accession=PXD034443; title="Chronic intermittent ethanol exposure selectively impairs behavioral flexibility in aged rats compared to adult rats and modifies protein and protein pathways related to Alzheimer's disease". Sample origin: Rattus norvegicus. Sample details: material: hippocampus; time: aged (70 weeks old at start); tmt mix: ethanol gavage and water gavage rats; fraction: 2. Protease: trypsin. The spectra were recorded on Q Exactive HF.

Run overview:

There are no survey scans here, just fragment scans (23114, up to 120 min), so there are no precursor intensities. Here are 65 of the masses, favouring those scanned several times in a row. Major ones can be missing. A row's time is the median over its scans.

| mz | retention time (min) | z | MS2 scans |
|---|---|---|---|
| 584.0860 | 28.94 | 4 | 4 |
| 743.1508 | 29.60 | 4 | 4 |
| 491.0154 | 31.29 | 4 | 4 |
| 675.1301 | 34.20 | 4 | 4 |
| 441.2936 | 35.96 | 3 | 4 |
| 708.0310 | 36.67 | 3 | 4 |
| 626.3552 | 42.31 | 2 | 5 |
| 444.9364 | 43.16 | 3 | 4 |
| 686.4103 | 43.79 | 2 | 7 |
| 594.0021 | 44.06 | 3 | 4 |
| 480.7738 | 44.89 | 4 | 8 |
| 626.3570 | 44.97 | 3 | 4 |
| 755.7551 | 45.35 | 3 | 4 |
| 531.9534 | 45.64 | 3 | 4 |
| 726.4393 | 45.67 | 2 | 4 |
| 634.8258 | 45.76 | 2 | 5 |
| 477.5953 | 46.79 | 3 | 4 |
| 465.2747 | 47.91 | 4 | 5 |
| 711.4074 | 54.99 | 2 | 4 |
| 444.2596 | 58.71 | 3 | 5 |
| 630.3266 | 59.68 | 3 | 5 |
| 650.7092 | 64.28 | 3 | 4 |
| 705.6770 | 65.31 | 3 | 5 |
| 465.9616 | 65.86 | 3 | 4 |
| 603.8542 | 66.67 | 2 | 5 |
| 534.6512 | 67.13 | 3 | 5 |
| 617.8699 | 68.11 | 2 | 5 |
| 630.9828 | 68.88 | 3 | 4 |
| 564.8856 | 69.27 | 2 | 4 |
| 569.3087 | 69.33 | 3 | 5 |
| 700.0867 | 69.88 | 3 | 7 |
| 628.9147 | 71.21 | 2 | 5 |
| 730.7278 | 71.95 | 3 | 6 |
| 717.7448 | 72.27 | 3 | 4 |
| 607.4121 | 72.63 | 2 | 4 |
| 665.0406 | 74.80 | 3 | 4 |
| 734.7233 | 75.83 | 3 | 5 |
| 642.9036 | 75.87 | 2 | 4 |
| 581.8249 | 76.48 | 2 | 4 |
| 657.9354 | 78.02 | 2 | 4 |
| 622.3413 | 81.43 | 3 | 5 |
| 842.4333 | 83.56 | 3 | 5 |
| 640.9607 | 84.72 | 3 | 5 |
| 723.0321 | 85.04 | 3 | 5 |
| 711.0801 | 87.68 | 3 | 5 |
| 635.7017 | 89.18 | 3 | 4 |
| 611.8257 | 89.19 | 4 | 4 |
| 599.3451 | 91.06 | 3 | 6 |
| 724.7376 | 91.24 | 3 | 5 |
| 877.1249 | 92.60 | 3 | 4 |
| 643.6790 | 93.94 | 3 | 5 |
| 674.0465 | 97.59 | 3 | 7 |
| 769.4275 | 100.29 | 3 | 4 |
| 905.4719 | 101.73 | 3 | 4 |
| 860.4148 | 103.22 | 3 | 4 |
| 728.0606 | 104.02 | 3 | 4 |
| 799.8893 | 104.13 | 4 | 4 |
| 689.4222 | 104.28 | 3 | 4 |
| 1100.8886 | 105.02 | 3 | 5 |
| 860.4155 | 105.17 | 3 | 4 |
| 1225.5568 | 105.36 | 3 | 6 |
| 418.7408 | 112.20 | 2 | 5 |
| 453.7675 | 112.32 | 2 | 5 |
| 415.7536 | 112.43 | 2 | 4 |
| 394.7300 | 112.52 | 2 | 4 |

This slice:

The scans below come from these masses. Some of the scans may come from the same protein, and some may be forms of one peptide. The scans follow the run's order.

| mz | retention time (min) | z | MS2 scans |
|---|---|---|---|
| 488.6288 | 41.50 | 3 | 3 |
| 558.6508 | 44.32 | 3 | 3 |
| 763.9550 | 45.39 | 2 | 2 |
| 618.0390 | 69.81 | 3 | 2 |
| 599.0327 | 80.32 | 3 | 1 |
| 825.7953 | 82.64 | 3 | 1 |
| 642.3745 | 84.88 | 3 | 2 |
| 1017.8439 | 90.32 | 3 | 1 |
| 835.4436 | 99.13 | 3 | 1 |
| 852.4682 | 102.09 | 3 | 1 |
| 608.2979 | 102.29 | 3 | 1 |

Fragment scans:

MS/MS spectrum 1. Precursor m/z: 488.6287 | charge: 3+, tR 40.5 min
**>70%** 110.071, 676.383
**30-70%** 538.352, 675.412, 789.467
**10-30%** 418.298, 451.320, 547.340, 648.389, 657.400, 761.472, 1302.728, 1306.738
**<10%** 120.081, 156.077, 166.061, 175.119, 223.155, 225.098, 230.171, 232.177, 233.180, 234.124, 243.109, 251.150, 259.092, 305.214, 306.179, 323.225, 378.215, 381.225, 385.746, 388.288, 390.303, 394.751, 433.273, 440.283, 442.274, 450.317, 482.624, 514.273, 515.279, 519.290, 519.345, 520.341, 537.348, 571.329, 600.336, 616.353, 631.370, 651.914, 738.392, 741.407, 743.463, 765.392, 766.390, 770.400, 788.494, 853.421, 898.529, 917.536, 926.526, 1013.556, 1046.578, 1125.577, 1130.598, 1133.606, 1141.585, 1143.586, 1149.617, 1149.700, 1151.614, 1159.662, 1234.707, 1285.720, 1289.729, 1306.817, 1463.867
Top candidate: [TMTpro]-LEELHSK[TMTpro]
Confidence: medium, 65%
Other possibilities: [TMTpro]-IEEIHSK[TMTpro] (very low, 35%)
I/L variants: identical fragment masses.
Fragment assignments, assuming the first:
451.320: y1
538.352: y2
675.412: y3
788.494: y4
394.751: y4²⁺
917.536: y5
1046.578: y6
418.298: b1
547.340: b2
676.383: b3
789.467: b4
926.526: b5
1013.556: b6
520.341: y2-H2O
657.400: y3-H2O
385.746: y4-H2O²⁺
515.279: y6-NH3²⁺
390.303: a1
519.345: a2
648.389: a3
761.472: a4
898.529: a5
482.624: precursor-H2O³⁺
1463.867: precursor
223.155: int(LH-CO)
225.098: int(HS)
251.150: int(LH)
259.092: int(EE)
110.071: Imm-H
305.214: cleaved tag

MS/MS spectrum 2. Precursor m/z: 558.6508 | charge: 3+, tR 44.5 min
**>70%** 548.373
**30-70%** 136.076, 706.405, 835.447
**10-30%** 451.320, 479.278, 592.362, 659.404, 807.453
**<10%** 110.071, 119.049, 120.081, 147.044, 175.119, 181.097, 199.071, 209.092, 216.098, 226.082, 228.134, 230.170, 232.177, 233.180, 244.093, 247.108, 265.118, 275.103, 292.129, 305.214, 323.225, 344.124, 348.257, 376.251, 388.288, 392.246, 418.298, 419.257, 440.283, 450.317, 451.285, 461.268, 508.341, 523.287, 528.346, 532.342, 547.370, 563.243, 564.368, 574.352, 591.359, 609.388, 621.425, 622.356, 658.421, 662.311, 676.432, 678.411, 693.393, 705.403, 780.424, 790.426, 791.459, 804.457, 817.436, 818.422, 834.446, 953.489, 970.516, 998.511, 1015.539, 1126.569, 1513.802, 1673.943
Top candidate: [TMTpro]-SSLNEYQPK[TMTpro]
Confidence: high, 99%
Fragment assignments:
451.320: y1
548.373: y2
676.432: y3
392.246: b1
479.278: b2
592.362: b3
706.405: b4
835.447: b5
998.511: b6
1126.569: b7
658.421: y3-H2O
659.404: y3-NH3
461.268: b2-H2O
574.352: b3-H2O
817.436: b5-H2O
818.422: b5-NH3
451.285: a2
564.368: a3
678.411: a4
807.453: a5
970.516: a6
1673.943: precursor
216.098: int(NE-CO)
226.082: int(NE-H2O)
228.134: int(LN)
244.093: int(NE)
292.129: int(YQ)
136.076: Imm-Y
305.214: cleaved tag

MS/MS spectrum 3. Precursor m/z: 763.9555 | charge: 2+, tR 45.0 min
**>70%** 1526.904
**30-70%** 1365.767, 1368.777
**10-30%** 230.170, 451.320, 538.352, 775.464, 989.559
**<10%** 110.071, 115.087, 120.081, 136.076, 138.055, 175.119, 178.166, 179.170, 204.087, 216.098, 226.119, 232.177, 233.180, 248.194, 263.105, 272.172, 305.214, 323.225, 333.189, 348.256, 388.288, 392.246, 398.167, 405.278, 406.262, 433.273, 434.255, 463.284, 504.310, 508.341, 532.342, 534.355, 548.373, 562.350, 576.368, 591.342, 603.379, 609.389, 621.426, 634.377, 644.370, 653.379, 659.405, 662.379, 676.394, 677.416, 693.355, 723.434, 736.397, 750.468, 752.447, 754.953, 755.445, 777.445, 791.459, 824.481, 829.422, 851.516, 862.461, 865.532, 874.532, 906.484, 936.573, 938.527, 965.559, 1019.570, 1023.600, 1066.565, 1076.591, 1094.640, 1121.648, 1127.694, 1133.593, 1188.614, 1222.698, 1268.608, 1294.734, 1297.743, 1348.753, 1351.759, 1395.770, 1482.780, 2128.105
Top candidate: [TMTpro]-QASAIVDSK[TMTpro]
Confidence: high, 99%
Fragment assignments:
451.320: y1
538.352: y2
653.379: y3
752.447: y4
865.532: y5
936.573: y6
1023.600: y7
1094.640: y8
433.273: b1
504.310: b2
591.342: b3
662.379: b4
775.464: b5
874.532: b6
989.559: b7
1076.591: b8
644.370: b4-H2O
405.278: a1
754.953: precursor-H2O²⁺
755.445: precursor-NH3²⁺
1526.904: precursor
305.214: cleaved tag

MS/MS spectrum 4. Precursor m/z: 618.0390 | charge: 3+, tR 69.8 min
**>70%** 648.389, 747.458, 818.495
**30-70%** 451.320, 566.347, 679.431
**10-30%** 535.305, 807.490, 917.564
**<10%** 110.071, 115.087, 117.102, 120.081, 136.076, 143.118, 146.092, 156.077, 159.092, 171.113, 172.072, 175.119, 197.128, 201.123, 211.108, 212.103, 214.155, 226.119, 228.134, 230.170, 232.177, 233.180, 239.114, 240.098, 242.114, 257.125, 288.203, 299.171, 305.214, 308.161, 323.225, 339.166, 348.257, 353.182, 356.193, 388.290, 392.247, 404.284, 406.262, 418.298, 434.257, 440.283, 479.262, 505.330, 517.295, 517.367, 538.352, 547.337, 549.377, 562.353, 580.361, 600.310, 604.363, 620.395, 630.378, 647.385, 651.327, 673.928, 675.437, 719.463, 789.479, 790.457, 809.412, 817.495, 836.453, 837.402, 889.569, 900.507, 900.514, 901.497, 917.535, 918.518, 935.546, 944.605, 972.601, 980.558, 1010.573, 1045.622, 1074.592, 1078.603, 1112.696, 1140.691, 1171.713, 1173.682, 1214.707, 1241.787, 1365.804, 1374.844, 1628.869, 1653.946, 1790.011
Top candidate: [TMTpro]-ETLVAVQQLDK[TMTpro]
Confidence: high, 99%
Fragment assignments:
451.320: y1
566.347: y2
679.431: y3
807.490: y4
935.546: y5
434.257: b1
535.305: b2
648.389: b3
747.458: b4
818.495: b5
917.564: b6
1045.622: b7
1173.682: b8
789.479: y4-H2O
790.457: y4-NH3
917.535: y5-H2O
918.518: y5-NH3
517.295: b2-H2O
630.378: b3-H2O
406.262: a1
620.395: a3
719.463: a4
889.569: a6
143.118: int(VA-CO)
171.113: int(VA)
228.134: int(VQ)
257.125: int(QQ)
299.171: int(AVQ)
356.193: int(VQQ)
305.214: cleaved tag

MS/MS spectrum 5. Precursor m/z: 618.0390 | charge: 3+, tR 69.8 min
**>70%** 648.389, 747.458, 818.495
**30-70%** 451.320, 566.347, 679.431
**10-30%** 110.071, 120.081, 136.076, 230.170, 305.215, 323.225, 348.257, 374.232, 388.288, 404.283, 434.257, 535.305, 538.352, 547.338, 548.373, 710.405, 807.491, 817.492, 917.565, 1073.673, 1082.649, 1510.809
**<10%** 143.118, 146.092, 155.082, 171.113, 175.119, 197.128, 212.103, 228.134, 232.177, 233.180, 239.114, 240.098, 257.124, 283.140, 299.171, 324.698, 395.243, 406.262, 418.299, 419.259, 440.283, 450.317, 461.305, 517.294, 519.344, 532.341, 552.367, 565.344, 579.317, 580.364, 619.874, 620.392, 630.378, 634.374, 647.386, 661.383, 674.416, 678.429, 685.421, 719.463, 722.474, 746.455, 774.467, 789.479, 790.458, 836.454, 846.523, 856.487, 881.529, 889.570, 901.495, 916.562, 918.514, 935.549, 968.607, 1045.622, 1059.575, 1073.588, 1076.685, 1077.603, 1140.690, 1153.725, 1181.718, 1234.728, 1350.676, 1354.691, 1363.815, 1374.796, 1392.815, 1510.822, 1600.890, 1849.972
Same precursor as scan 4 and at about the same time. The peaks in common include scan 4's b5, b6, b7, y1, y2, y3, y4 and y5.
Top candidate: [TMTpro]-ETLVAVQQLDK[TMTpro]
Confidence: high, 99%
Fragment assignments:
451.320: y1
566.347: y2
679.431: y3
807.491: y4
935.549: y5
434.257: b1
535.305: b2
648.389: b3
747.458: b4
818.495: b5
917.565: b6
1045.622: b7
789.479: y4-H2O
790.458: y4-NH3
395.243: y4-H2O²⁺
918.514: y5-NH3
517.294: b2-H2O
630.378: b3-H2O
406.262: a1
620.392: a3
719.463: a4
889.570: a6
143.118: int(VA-CO)
171.113: int(VA)
228.134: int(VQ)
257.124: int(QQ)
299.171: int(AVQ)
305.215: cleaved tag

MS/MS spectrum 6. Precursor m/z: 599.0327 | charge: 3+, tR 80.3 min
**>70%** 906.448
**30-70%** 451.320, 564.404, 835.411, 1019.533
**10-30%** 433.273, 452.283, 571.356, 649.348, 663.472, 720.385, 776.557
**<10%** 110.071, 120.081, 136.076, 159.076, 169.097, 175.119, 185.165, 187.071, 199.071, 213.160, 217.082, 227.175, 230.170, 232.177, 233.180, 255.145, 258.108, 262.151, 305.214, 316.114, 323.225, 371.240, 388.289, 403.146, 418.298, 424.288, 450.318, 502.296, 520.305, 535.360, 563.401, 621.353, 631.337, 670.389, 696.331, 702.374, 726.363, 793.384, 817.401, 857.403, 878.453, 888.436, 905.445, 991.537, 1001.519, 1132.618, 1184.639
Top candidate: [TMTpro]-QSEADALLVLK[TMTpro]
Confidence: high, 99%
Fragment assignments:
451.320: y1
564.404: y2
663.472: y3
776.557: y4
433.273: b1
520.305: b2
649.348: b3
720.385: b4
835.411: b5
906.448: b6
1019.533: b7
1132.618: b8
502.296: b2-H2O
631.337: b3-H2O
702.374: b4-H2O
817.401: b5-H2O
888.436: b6-H2O
1001.519: b7-H2O
621.353: a3
878.453: a6
991.537: a7
159.076: int(AD-CO)
185.165: int(LV-CO)
187.071: int(AD)
199.071: int(SE-H2O)
213.160: int(LV)
217.082: int(SE)
227.175: int(LL)
258.108: int(ADA)
316.114: int(EAD)
403.146: int(SEAD)
305.214: cleaved tag

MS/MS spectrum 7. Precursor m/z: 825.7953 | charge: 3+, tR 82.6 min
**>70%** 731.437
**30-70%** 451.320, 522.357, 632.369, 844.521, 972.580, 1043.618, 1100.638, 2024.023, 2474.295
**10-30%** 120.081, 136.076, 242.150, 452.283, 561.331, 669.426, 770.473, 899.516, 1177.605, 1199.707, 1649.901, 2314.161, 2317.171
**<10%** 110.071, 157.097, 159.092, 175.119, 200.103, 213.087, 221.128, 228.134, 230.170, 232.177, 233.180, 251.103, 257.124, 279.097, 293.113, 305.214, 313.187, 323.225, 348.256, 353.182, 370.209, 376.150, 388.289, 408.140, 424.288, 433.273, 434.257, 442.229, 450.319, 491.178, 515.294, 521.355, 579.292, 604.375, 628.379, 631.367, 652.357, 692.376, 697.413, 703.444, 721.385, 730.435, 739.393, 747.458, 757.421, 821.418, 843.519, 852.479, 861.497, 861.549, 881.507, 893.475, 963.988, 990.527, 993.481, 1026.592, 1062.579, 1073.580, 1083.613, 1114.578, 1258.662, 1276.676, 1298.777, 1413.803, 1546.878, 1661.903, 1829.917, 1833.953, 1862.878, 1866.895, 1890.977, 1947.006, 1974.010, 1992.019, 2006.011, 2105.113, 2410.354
Top candidate: [TMTpro]-QQAVLQAGVVDYETFAK[TMTpro]
Confidence: high, 99%
Fragment assignments:
451.320: y1
522.357: y2
669.426: y3
770.473: y4
899.516: y5
1062.579: y6
1177.605: y7
1276.676: y8
433.273: b1
561.331: b2
632.369: b3
731.437: b4
844.521: b5
972.580: b6
1043.618: b7
1100.638: b8
1199.707: b9
1298.777: b10
1413.803: b11
881.507: y5-H2O
1258.662: y8-H2O
1026.592: b7-NH3
1083.613: b8-NH3
604.375: a3
703.444: a4
157.097: int(GV)
200.103: int(QA)
228.134: int(AGV)
242.150: int(LQ)
251.103: int(DY-CO)
257.124: int(QAG)
279.097: int(DY)
293.113: int(YE)
313.187: int(LQA)
370.209: int(LQAG)
408.140: int(DYE)
120.081: Imm-F
136.076: Imm-Y
305.214: cleaved tag

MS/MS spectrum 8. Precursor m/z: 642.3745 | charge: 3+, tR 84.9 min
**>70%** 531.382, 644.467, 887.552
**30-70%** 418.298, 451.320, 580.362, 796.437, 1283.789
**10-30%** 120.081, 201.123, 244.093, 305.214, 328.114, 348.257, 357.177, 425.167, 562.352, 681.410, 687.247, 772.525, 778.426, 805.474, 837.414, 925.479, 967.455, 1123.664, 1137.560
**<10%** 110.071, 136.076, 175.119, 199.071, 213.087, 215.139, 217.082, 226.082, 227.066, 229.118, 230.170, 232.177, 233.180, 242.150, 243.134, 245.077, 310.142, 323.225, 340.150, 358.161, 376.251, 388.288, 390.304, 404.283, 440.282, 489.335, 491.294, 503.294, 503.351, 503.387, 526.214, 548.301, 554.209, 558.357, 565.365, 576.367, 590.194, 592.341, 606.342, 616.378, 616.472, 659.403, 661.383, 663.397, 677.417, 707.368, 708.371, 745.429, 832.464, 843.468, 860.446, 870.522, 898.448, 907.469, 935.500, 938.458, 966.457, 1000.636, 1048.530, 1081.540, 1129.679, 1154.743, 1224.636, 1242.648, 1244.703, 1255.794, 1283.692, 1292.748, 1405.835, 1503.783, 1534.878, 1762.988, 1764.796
Top candidate: [TMTpro]-LLIQDLEDTEK[TMTpro]
Confidence: high, 99%
Fragment assignments:
451.320: y1
580.362: y2
681.410: y3
796.437: y4
925.479: y5
418.298: b1
531.382: b2
644.467: b3
772.525: b4
887.552: b5
1000.636: b6
1129.679: b7
1244.703: b8
562.352: y2-H2O
663.397: y3-H2O
778.426: y4-H2O
907.469: y5-H2O
870.522: b5-NH3
390.304: a1
503.387: a2
616.472: a3
199.071: int(DT-H2O)
201.123: int(DL-CO)
215.139: int(LE-CO)
217.082: int(DT)
227.066: int(ED-H2O)
229.118: int(DL)
242.150: int(IQ)
243.134: int(LE)
244.093: int(QD)
245.077: int(ED)
340.150: int(DLE-H2O)
357.177: int(IQD)
358.161: int(DLE)
305.214: cleaved tag

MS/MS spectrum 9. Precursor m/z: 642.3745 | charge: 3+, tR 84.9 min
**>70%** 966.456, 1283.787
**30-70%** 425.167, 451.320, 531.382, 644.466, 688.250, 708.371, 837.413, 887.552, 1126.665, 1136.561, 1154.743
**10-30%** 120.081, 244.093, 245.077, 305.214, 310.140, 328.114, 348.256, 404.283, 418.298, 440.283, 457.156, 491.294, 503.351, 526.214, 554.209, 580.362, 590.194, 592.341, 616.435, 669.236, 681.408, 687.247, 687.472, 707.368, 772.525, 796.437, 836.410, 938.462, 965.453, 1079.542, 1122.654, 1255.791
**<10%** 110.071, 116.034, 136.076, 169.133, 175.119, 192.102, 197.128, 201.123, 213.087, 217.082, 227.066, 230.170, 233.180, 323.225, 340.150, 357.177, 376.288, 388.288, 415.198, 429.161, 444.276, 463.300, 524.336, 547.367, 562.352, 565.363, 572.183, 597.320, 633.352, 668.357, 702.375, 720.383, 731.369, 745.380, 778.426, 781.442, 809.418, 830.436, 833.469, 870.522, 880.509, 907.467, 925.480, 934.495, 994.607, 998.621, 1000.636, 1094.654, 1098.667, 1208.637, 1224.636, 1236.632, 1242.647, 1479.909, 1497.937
The same precursor as scan 8 and at about the same time. Shared peaks include scan 8's b4, b5, b6, y1, y2, y3, y4 and y5.
Top candidate: [TMTpro]-LLIQDLEDTEK[TMTpro]
Confidence: high, 99%
Fragment assignments:
451.320: y1
580.362: y2
681.408: y3
796.437: y4
925.480: y5
418.298: b1
531.382: b2
644.466: b3
772.525: b4
887.552: b5
1000.636: b6
562.352: y2-H2O
778.426: y4-H2O
907.467: y5-H2O
1136.561: y7-NH3
870.522: b5-NH3
357.177: int(IQD)
305.214: cleaved tag
Likely interfering peptide: [TMTpro]-WTDEELGVPPDDED (3+), giving y5 590.194, b2 592.341, y6 687.247, b3 707.368, b4 836.410, b5 965.453

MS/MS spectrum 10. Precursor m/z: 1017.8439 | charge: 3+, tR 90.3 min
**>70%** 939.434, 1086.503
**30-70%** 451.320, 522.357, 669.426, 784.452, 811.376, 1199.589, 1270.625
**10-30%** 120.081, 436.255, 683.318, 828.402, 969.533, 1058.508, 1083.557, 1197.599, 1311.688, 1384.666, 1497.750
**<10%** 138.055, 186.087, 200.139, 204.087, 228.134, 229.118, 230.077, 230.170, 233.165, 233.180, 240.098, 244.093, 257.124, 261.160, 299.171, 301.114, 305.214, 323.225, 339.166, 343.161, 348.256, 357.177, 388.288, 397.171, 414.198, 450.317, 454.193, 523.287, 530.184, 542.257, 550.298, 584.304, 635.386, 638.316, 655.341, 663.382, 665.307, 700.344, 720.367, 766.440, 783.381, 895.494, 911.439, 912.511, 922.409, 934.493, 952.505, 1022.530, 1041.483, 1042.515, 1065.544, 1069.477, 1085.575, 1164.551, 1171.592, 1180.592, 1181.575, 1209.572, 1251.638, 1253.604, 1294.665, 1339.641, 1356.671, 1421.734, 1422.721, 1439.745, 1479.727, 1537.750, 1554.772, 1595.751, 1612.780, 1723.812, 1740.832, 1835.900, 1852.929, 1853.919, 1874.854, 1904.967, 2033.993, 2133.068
Top candidate: [TMTpro]-MSC[Carbamidomethyl]QQFIANLDQLNDGQDFAK[TMTpro]
Confidence: high, 99%
Fragment assignments:
451.320: y1
522.357: y2
669.426: y3
784.452: y4
912.511: y5
969.533: y6
1311.688: y9
1439.745: y10
1554.772: y11
1852.929: y14
436.255: b1
523.287: b2
683.318: b3
811.376: b4
939.434: b5
1086.503: b6
1199.589: b7
1270.625: b8
1384.666: b9
1497.750: b10
1612.780: b11
1740.832: b12
1853.919: b13
766.440: y4-H2O
952.505: y6-NH3
1180.592: y8-H2O
1294.665: y9-NH3
1421.734: y10-H2O
1422.721: y10-NH3
1537.750: y11-NH3
665.307: b3-H2O
922.409: b5-NH3
1069.477: b6-NH3
1181.575: b7-H2O
1253.604: b8-NH3
1595.751: b11-NH3
1723.812: b12-NH3
1835.900: b13-H2O
783.381: a4
911.439: a5
1058.508: a6
1171.592: a7
1356.671: a9
186.087: int(AN)
200.139: int(NL-CO)
228.134: int(NL)
229.118: int(LD)
230.077: int(ND)
233.165: int(FI-CO)
244.093: int(DQ)
257.124: int(QQ)
261.160: int(FI)
299.171: int(IAN)
301.114: int(DGQ)
343.161: int(NLD)
357.177: int(LDQ)
414.198: int(ANLD)
120.081: Imm-F
305.214: cleaved tag

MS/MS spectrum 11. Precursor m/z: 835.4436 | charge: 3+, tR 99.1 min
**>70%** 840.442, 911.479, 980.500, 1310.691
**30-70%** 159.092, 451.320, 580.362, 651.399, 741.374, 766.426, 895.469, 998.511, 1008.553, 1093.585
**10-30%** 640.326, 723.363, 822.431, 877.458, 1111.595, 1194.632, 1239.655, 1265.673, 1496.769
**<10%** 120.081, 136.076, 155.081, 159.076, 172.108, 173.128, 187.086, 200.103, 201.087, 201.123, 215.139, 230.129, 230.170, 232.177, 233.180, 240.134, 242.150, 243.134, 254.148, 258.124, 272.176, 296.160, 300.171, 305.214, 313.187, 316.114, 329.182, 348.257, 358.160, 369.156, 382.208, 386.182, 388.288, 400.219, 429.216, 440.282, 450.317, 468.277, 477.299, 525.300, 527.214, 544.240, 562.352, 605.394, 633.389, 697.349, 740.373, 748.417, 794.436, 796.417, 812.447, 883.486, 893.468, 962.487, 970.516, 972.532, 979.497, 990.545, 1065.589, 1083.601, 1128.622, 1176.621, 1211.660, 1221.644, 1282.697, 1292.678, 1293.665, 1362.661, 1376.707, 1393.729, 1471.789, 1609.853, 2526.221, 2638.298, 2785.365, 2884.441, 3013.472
Top candidate: [TMTpro]-YGDTVASLQAWLEDAEK[TMTpro]
Confidence: high, 99%
Fragment assignments:
451.320: y1
580.362: y2
651.399: y3
766.426: y4
895.469: y5
1008.553: y6
1194.632: y7
1265.673: y8
1393.729: y9
468.277: b1
525.300: b2
640.326: b3
741.374: b4
840.442: b5
911.479: b6
998.511: b7
1111.595: b8
1239.655: b9
1310.691: b10
1496.769: b11
1609.853: b12
562.352: y2-H2O
633.389: y3-H2O
748.417: y4-H2O
877.458: y5-H2O
990.545: y6-H2O
1176.621: y7-H2O
1376.707: y9-NH3
723.363: b4-H2O
822.431: b5-H2O
893.468: b6-H2O
980.500: b7-H2O
1093.585: b8-H2O
1221.644: b9-H2O
1292.678: b10-H2O
1293.665: b10-NH3
440.282: a1
812.447: a5
883.486: a6
970.516: a7
1083.601: a8
1211.660: a9
1282.697: a10
159.076: int(AS)
172.108: int(QA-CO)
173.128: int(TV-CO)
200.103: int(QA)
201.087: int(AE)
201.123: int(TV)
215.139: int(LE-CO)
230.129: int(AW-CO)
242.150: int(LQ)
243.134: int(LE)
258.124: int(AW)
272.176: int(WL-CO)
300.171: int(WL)
313.187: int(LQA)
316.114: int(EDA)
329.182: int(SLQ)
358.160: int(LED)
386.182: int(QAW)
400.219: int(ASLQ)
429.216: int(WLE)
544.240: int(WLED)
136.076: Imm-Y
159.092: Imm-W
305.214: cleaved tag

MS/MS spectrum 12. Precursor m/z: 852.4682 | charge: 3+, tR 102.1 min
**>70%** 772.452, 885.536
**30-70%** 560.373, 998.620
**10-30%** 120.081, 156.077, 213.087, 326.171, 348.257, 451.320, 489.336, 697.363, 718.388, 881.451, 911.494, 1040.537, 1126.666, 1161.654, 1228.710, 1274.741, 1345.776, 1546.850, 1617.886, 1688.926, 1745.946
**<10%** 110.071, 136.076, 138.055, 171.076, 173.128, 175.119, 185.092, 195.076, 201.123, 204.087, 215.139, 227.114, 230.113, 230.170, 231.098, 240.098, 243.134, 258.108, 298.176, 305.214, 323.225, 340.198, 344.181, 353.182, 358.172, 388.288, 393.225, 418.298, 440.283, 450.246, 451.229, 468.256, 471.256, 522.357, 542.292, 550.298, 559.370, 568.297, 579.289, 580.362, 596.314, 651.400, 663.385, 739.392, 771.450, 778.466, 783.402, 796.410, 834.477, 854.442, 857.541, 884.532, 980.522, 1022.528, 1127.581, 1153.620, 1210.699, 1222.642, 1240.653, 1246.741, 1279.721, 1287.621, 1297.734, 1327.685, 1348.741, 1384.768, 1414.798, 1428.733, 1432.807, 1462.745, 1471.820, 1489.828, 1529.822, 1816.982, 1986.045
Top candidate: [TMTpro]-LAAPDLLETSSLETITQQLAH
Confidence: high, 99%
Fragment assignments:
156.077: y1
227.114: y2
340.198: y3
468.256: y4
596.314: y5
697.363: y6
911.494: y8
1040.537: y9
1153.620: y10
1240.653: y11
1327.685: y12
1428.733: y13
418.298: b1
489.336: b2
560.373: b3
772.452: b5
885.536: b6
998.620: b7
1228.710: b9
1745.946: b14
450.246: y4-H2O
451.229: y4-NH3
579.289: y5-NH3
1022.528: y9-H2O
1222.642: y11-H2O
1210.699: b9-H2O
1297.734: b10-H2O
1384.768: b11-H2O
857.541: a6
173.128: int(SL-CO)
185.092: int(PD-CO)
201.123: int(SL)
213.087: int(PD)
215.139: int(TI)
230.113: int(TQ)
231.098: int(ET)
243.134: int(LE)
326.171: int(PDL)
344.181: int(LET)
358.172: int(TQQ)
471.256: int(ITQQ)
568.297: int(PDLLE)
110.071: Imm-H
305.214: cleaved tag

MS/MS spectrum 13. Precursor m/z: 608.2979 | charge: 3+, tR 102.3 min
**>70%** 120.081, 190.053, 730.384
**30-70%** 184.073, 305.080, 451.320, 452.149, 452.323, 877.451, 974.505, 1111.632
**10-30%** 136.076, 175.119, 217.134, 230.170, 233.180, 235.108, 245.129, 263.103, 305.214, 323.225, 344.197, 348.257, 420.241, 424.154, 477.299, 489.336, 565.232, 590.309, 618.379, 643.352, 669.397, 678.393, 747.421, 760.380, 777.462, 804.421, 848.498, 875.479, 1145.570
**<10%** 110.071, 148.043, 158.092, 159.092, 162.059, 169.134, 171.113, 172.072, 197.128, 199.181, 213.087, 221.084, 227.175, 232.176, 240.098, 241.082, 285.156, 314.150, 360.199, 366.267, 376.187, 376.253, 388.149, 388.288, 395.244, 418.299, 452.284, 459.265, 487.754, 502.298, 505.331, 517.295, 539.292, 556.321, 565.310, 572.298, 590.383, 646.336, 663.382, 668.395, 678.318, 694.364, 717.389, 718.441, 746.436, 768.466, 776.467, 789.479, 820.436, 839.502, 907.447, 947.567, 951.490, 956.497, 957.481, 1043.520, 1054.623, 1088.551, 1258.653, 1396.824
Top candidate: [Acetyl]-M[Oxidation]DFLLGNPFSSPVGQR
Confidence: high, 99%
Fragment assignments:
175.119: y1
360.199: y3
459.265: y4
556.321: y5
643.352: y6
730.384: y7
877.451: y8
974.505: y9
487.754: y9²⁺
1088.551: y10
1145.570: y11
1258.653: y12
190.053: b1
305.080: b2
452.149: b3
565.232: b4
678.318: b5
158.092: y1-NH3
539.292: y5-NH3
956.497: y9-H2O
957.481: y9-NH3
241.082: b2-CH4SO
388.149: b3-CH4SO
162.059: a1
424.154: a3
169.134: int(PV-CO)
171.113: int(LG)
172.072: int(GN)
197.128: int(PV)
199.181: int(LL-CO)
217.134: int(PF-CO)
227.175: int(LL)
235.108: int(FS)
245.129: int(PF)
263.103: int(DF)
285.156: int(LGN)
376.187: int(DFL)
120.081: Imm-F

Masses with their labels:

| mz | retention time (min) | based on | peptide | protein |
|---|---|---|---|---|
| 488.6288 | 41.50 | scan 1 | [TMTpro]-LEELHSK[TMTpro] (I or L uncertain) | Syne1 |
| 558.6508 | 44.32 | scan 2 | [TMTpro]-SSLNEYQPK[TMTpro] | Syne1 |
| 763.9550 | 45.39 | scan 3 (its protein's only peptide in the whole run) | [TMTpro]-QASAIVDSK[TMTpro] | Crybg3 (rests on one peptide) |
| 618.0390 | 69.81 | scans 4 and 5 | [TMTpro]-ETLVAVQQLDK[TMTpro] | Syne1 |
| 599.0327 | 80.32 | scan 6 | [TMTpro]-QSEADALLVLK[TMTpro] | Syne1 |
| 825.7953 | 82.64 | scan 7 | [TMTpro]-QQAVLQAGVVDYETFAK[TMTpro] | Syne1 |
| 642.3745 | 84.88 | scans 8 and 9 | [TMTpro]-LLIQDLEDTEK[TMTpro] | Syne1 |
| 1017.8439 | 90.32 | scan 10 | [TMTpro]-MSC[Carbamidomethyl]QQFIANLDQLNDGQDFAK[TMTpro] | Psd2 |
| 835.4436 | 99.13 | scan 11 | [TMTpro]-YGDTVASLQAWLEDAEK[TMTpro] | Syne1 |
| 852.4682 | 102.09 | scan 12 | [TMTpro]-LAAPDLLETSSLETITQQLAH | Syne1 |
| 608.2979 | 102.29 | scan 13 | [Acetyl]-M[Oxidation]DFLLGNPFSSPVGQR | Tom1 |

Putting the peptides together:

- Scans 1, 2, 4, 5, 6, 7, 8, 9, 11 and 12: 8 peptides of Spectrin repeat containing nuclear envelope protein 1 (Syne1, A0ABK0LEP2). These scans cover residues 608-624, 734-744, 1958-1968, 2239-2245, 3933-3953, 6740-6748, 7346-7362 and 7885-7895 of its 8820 residues.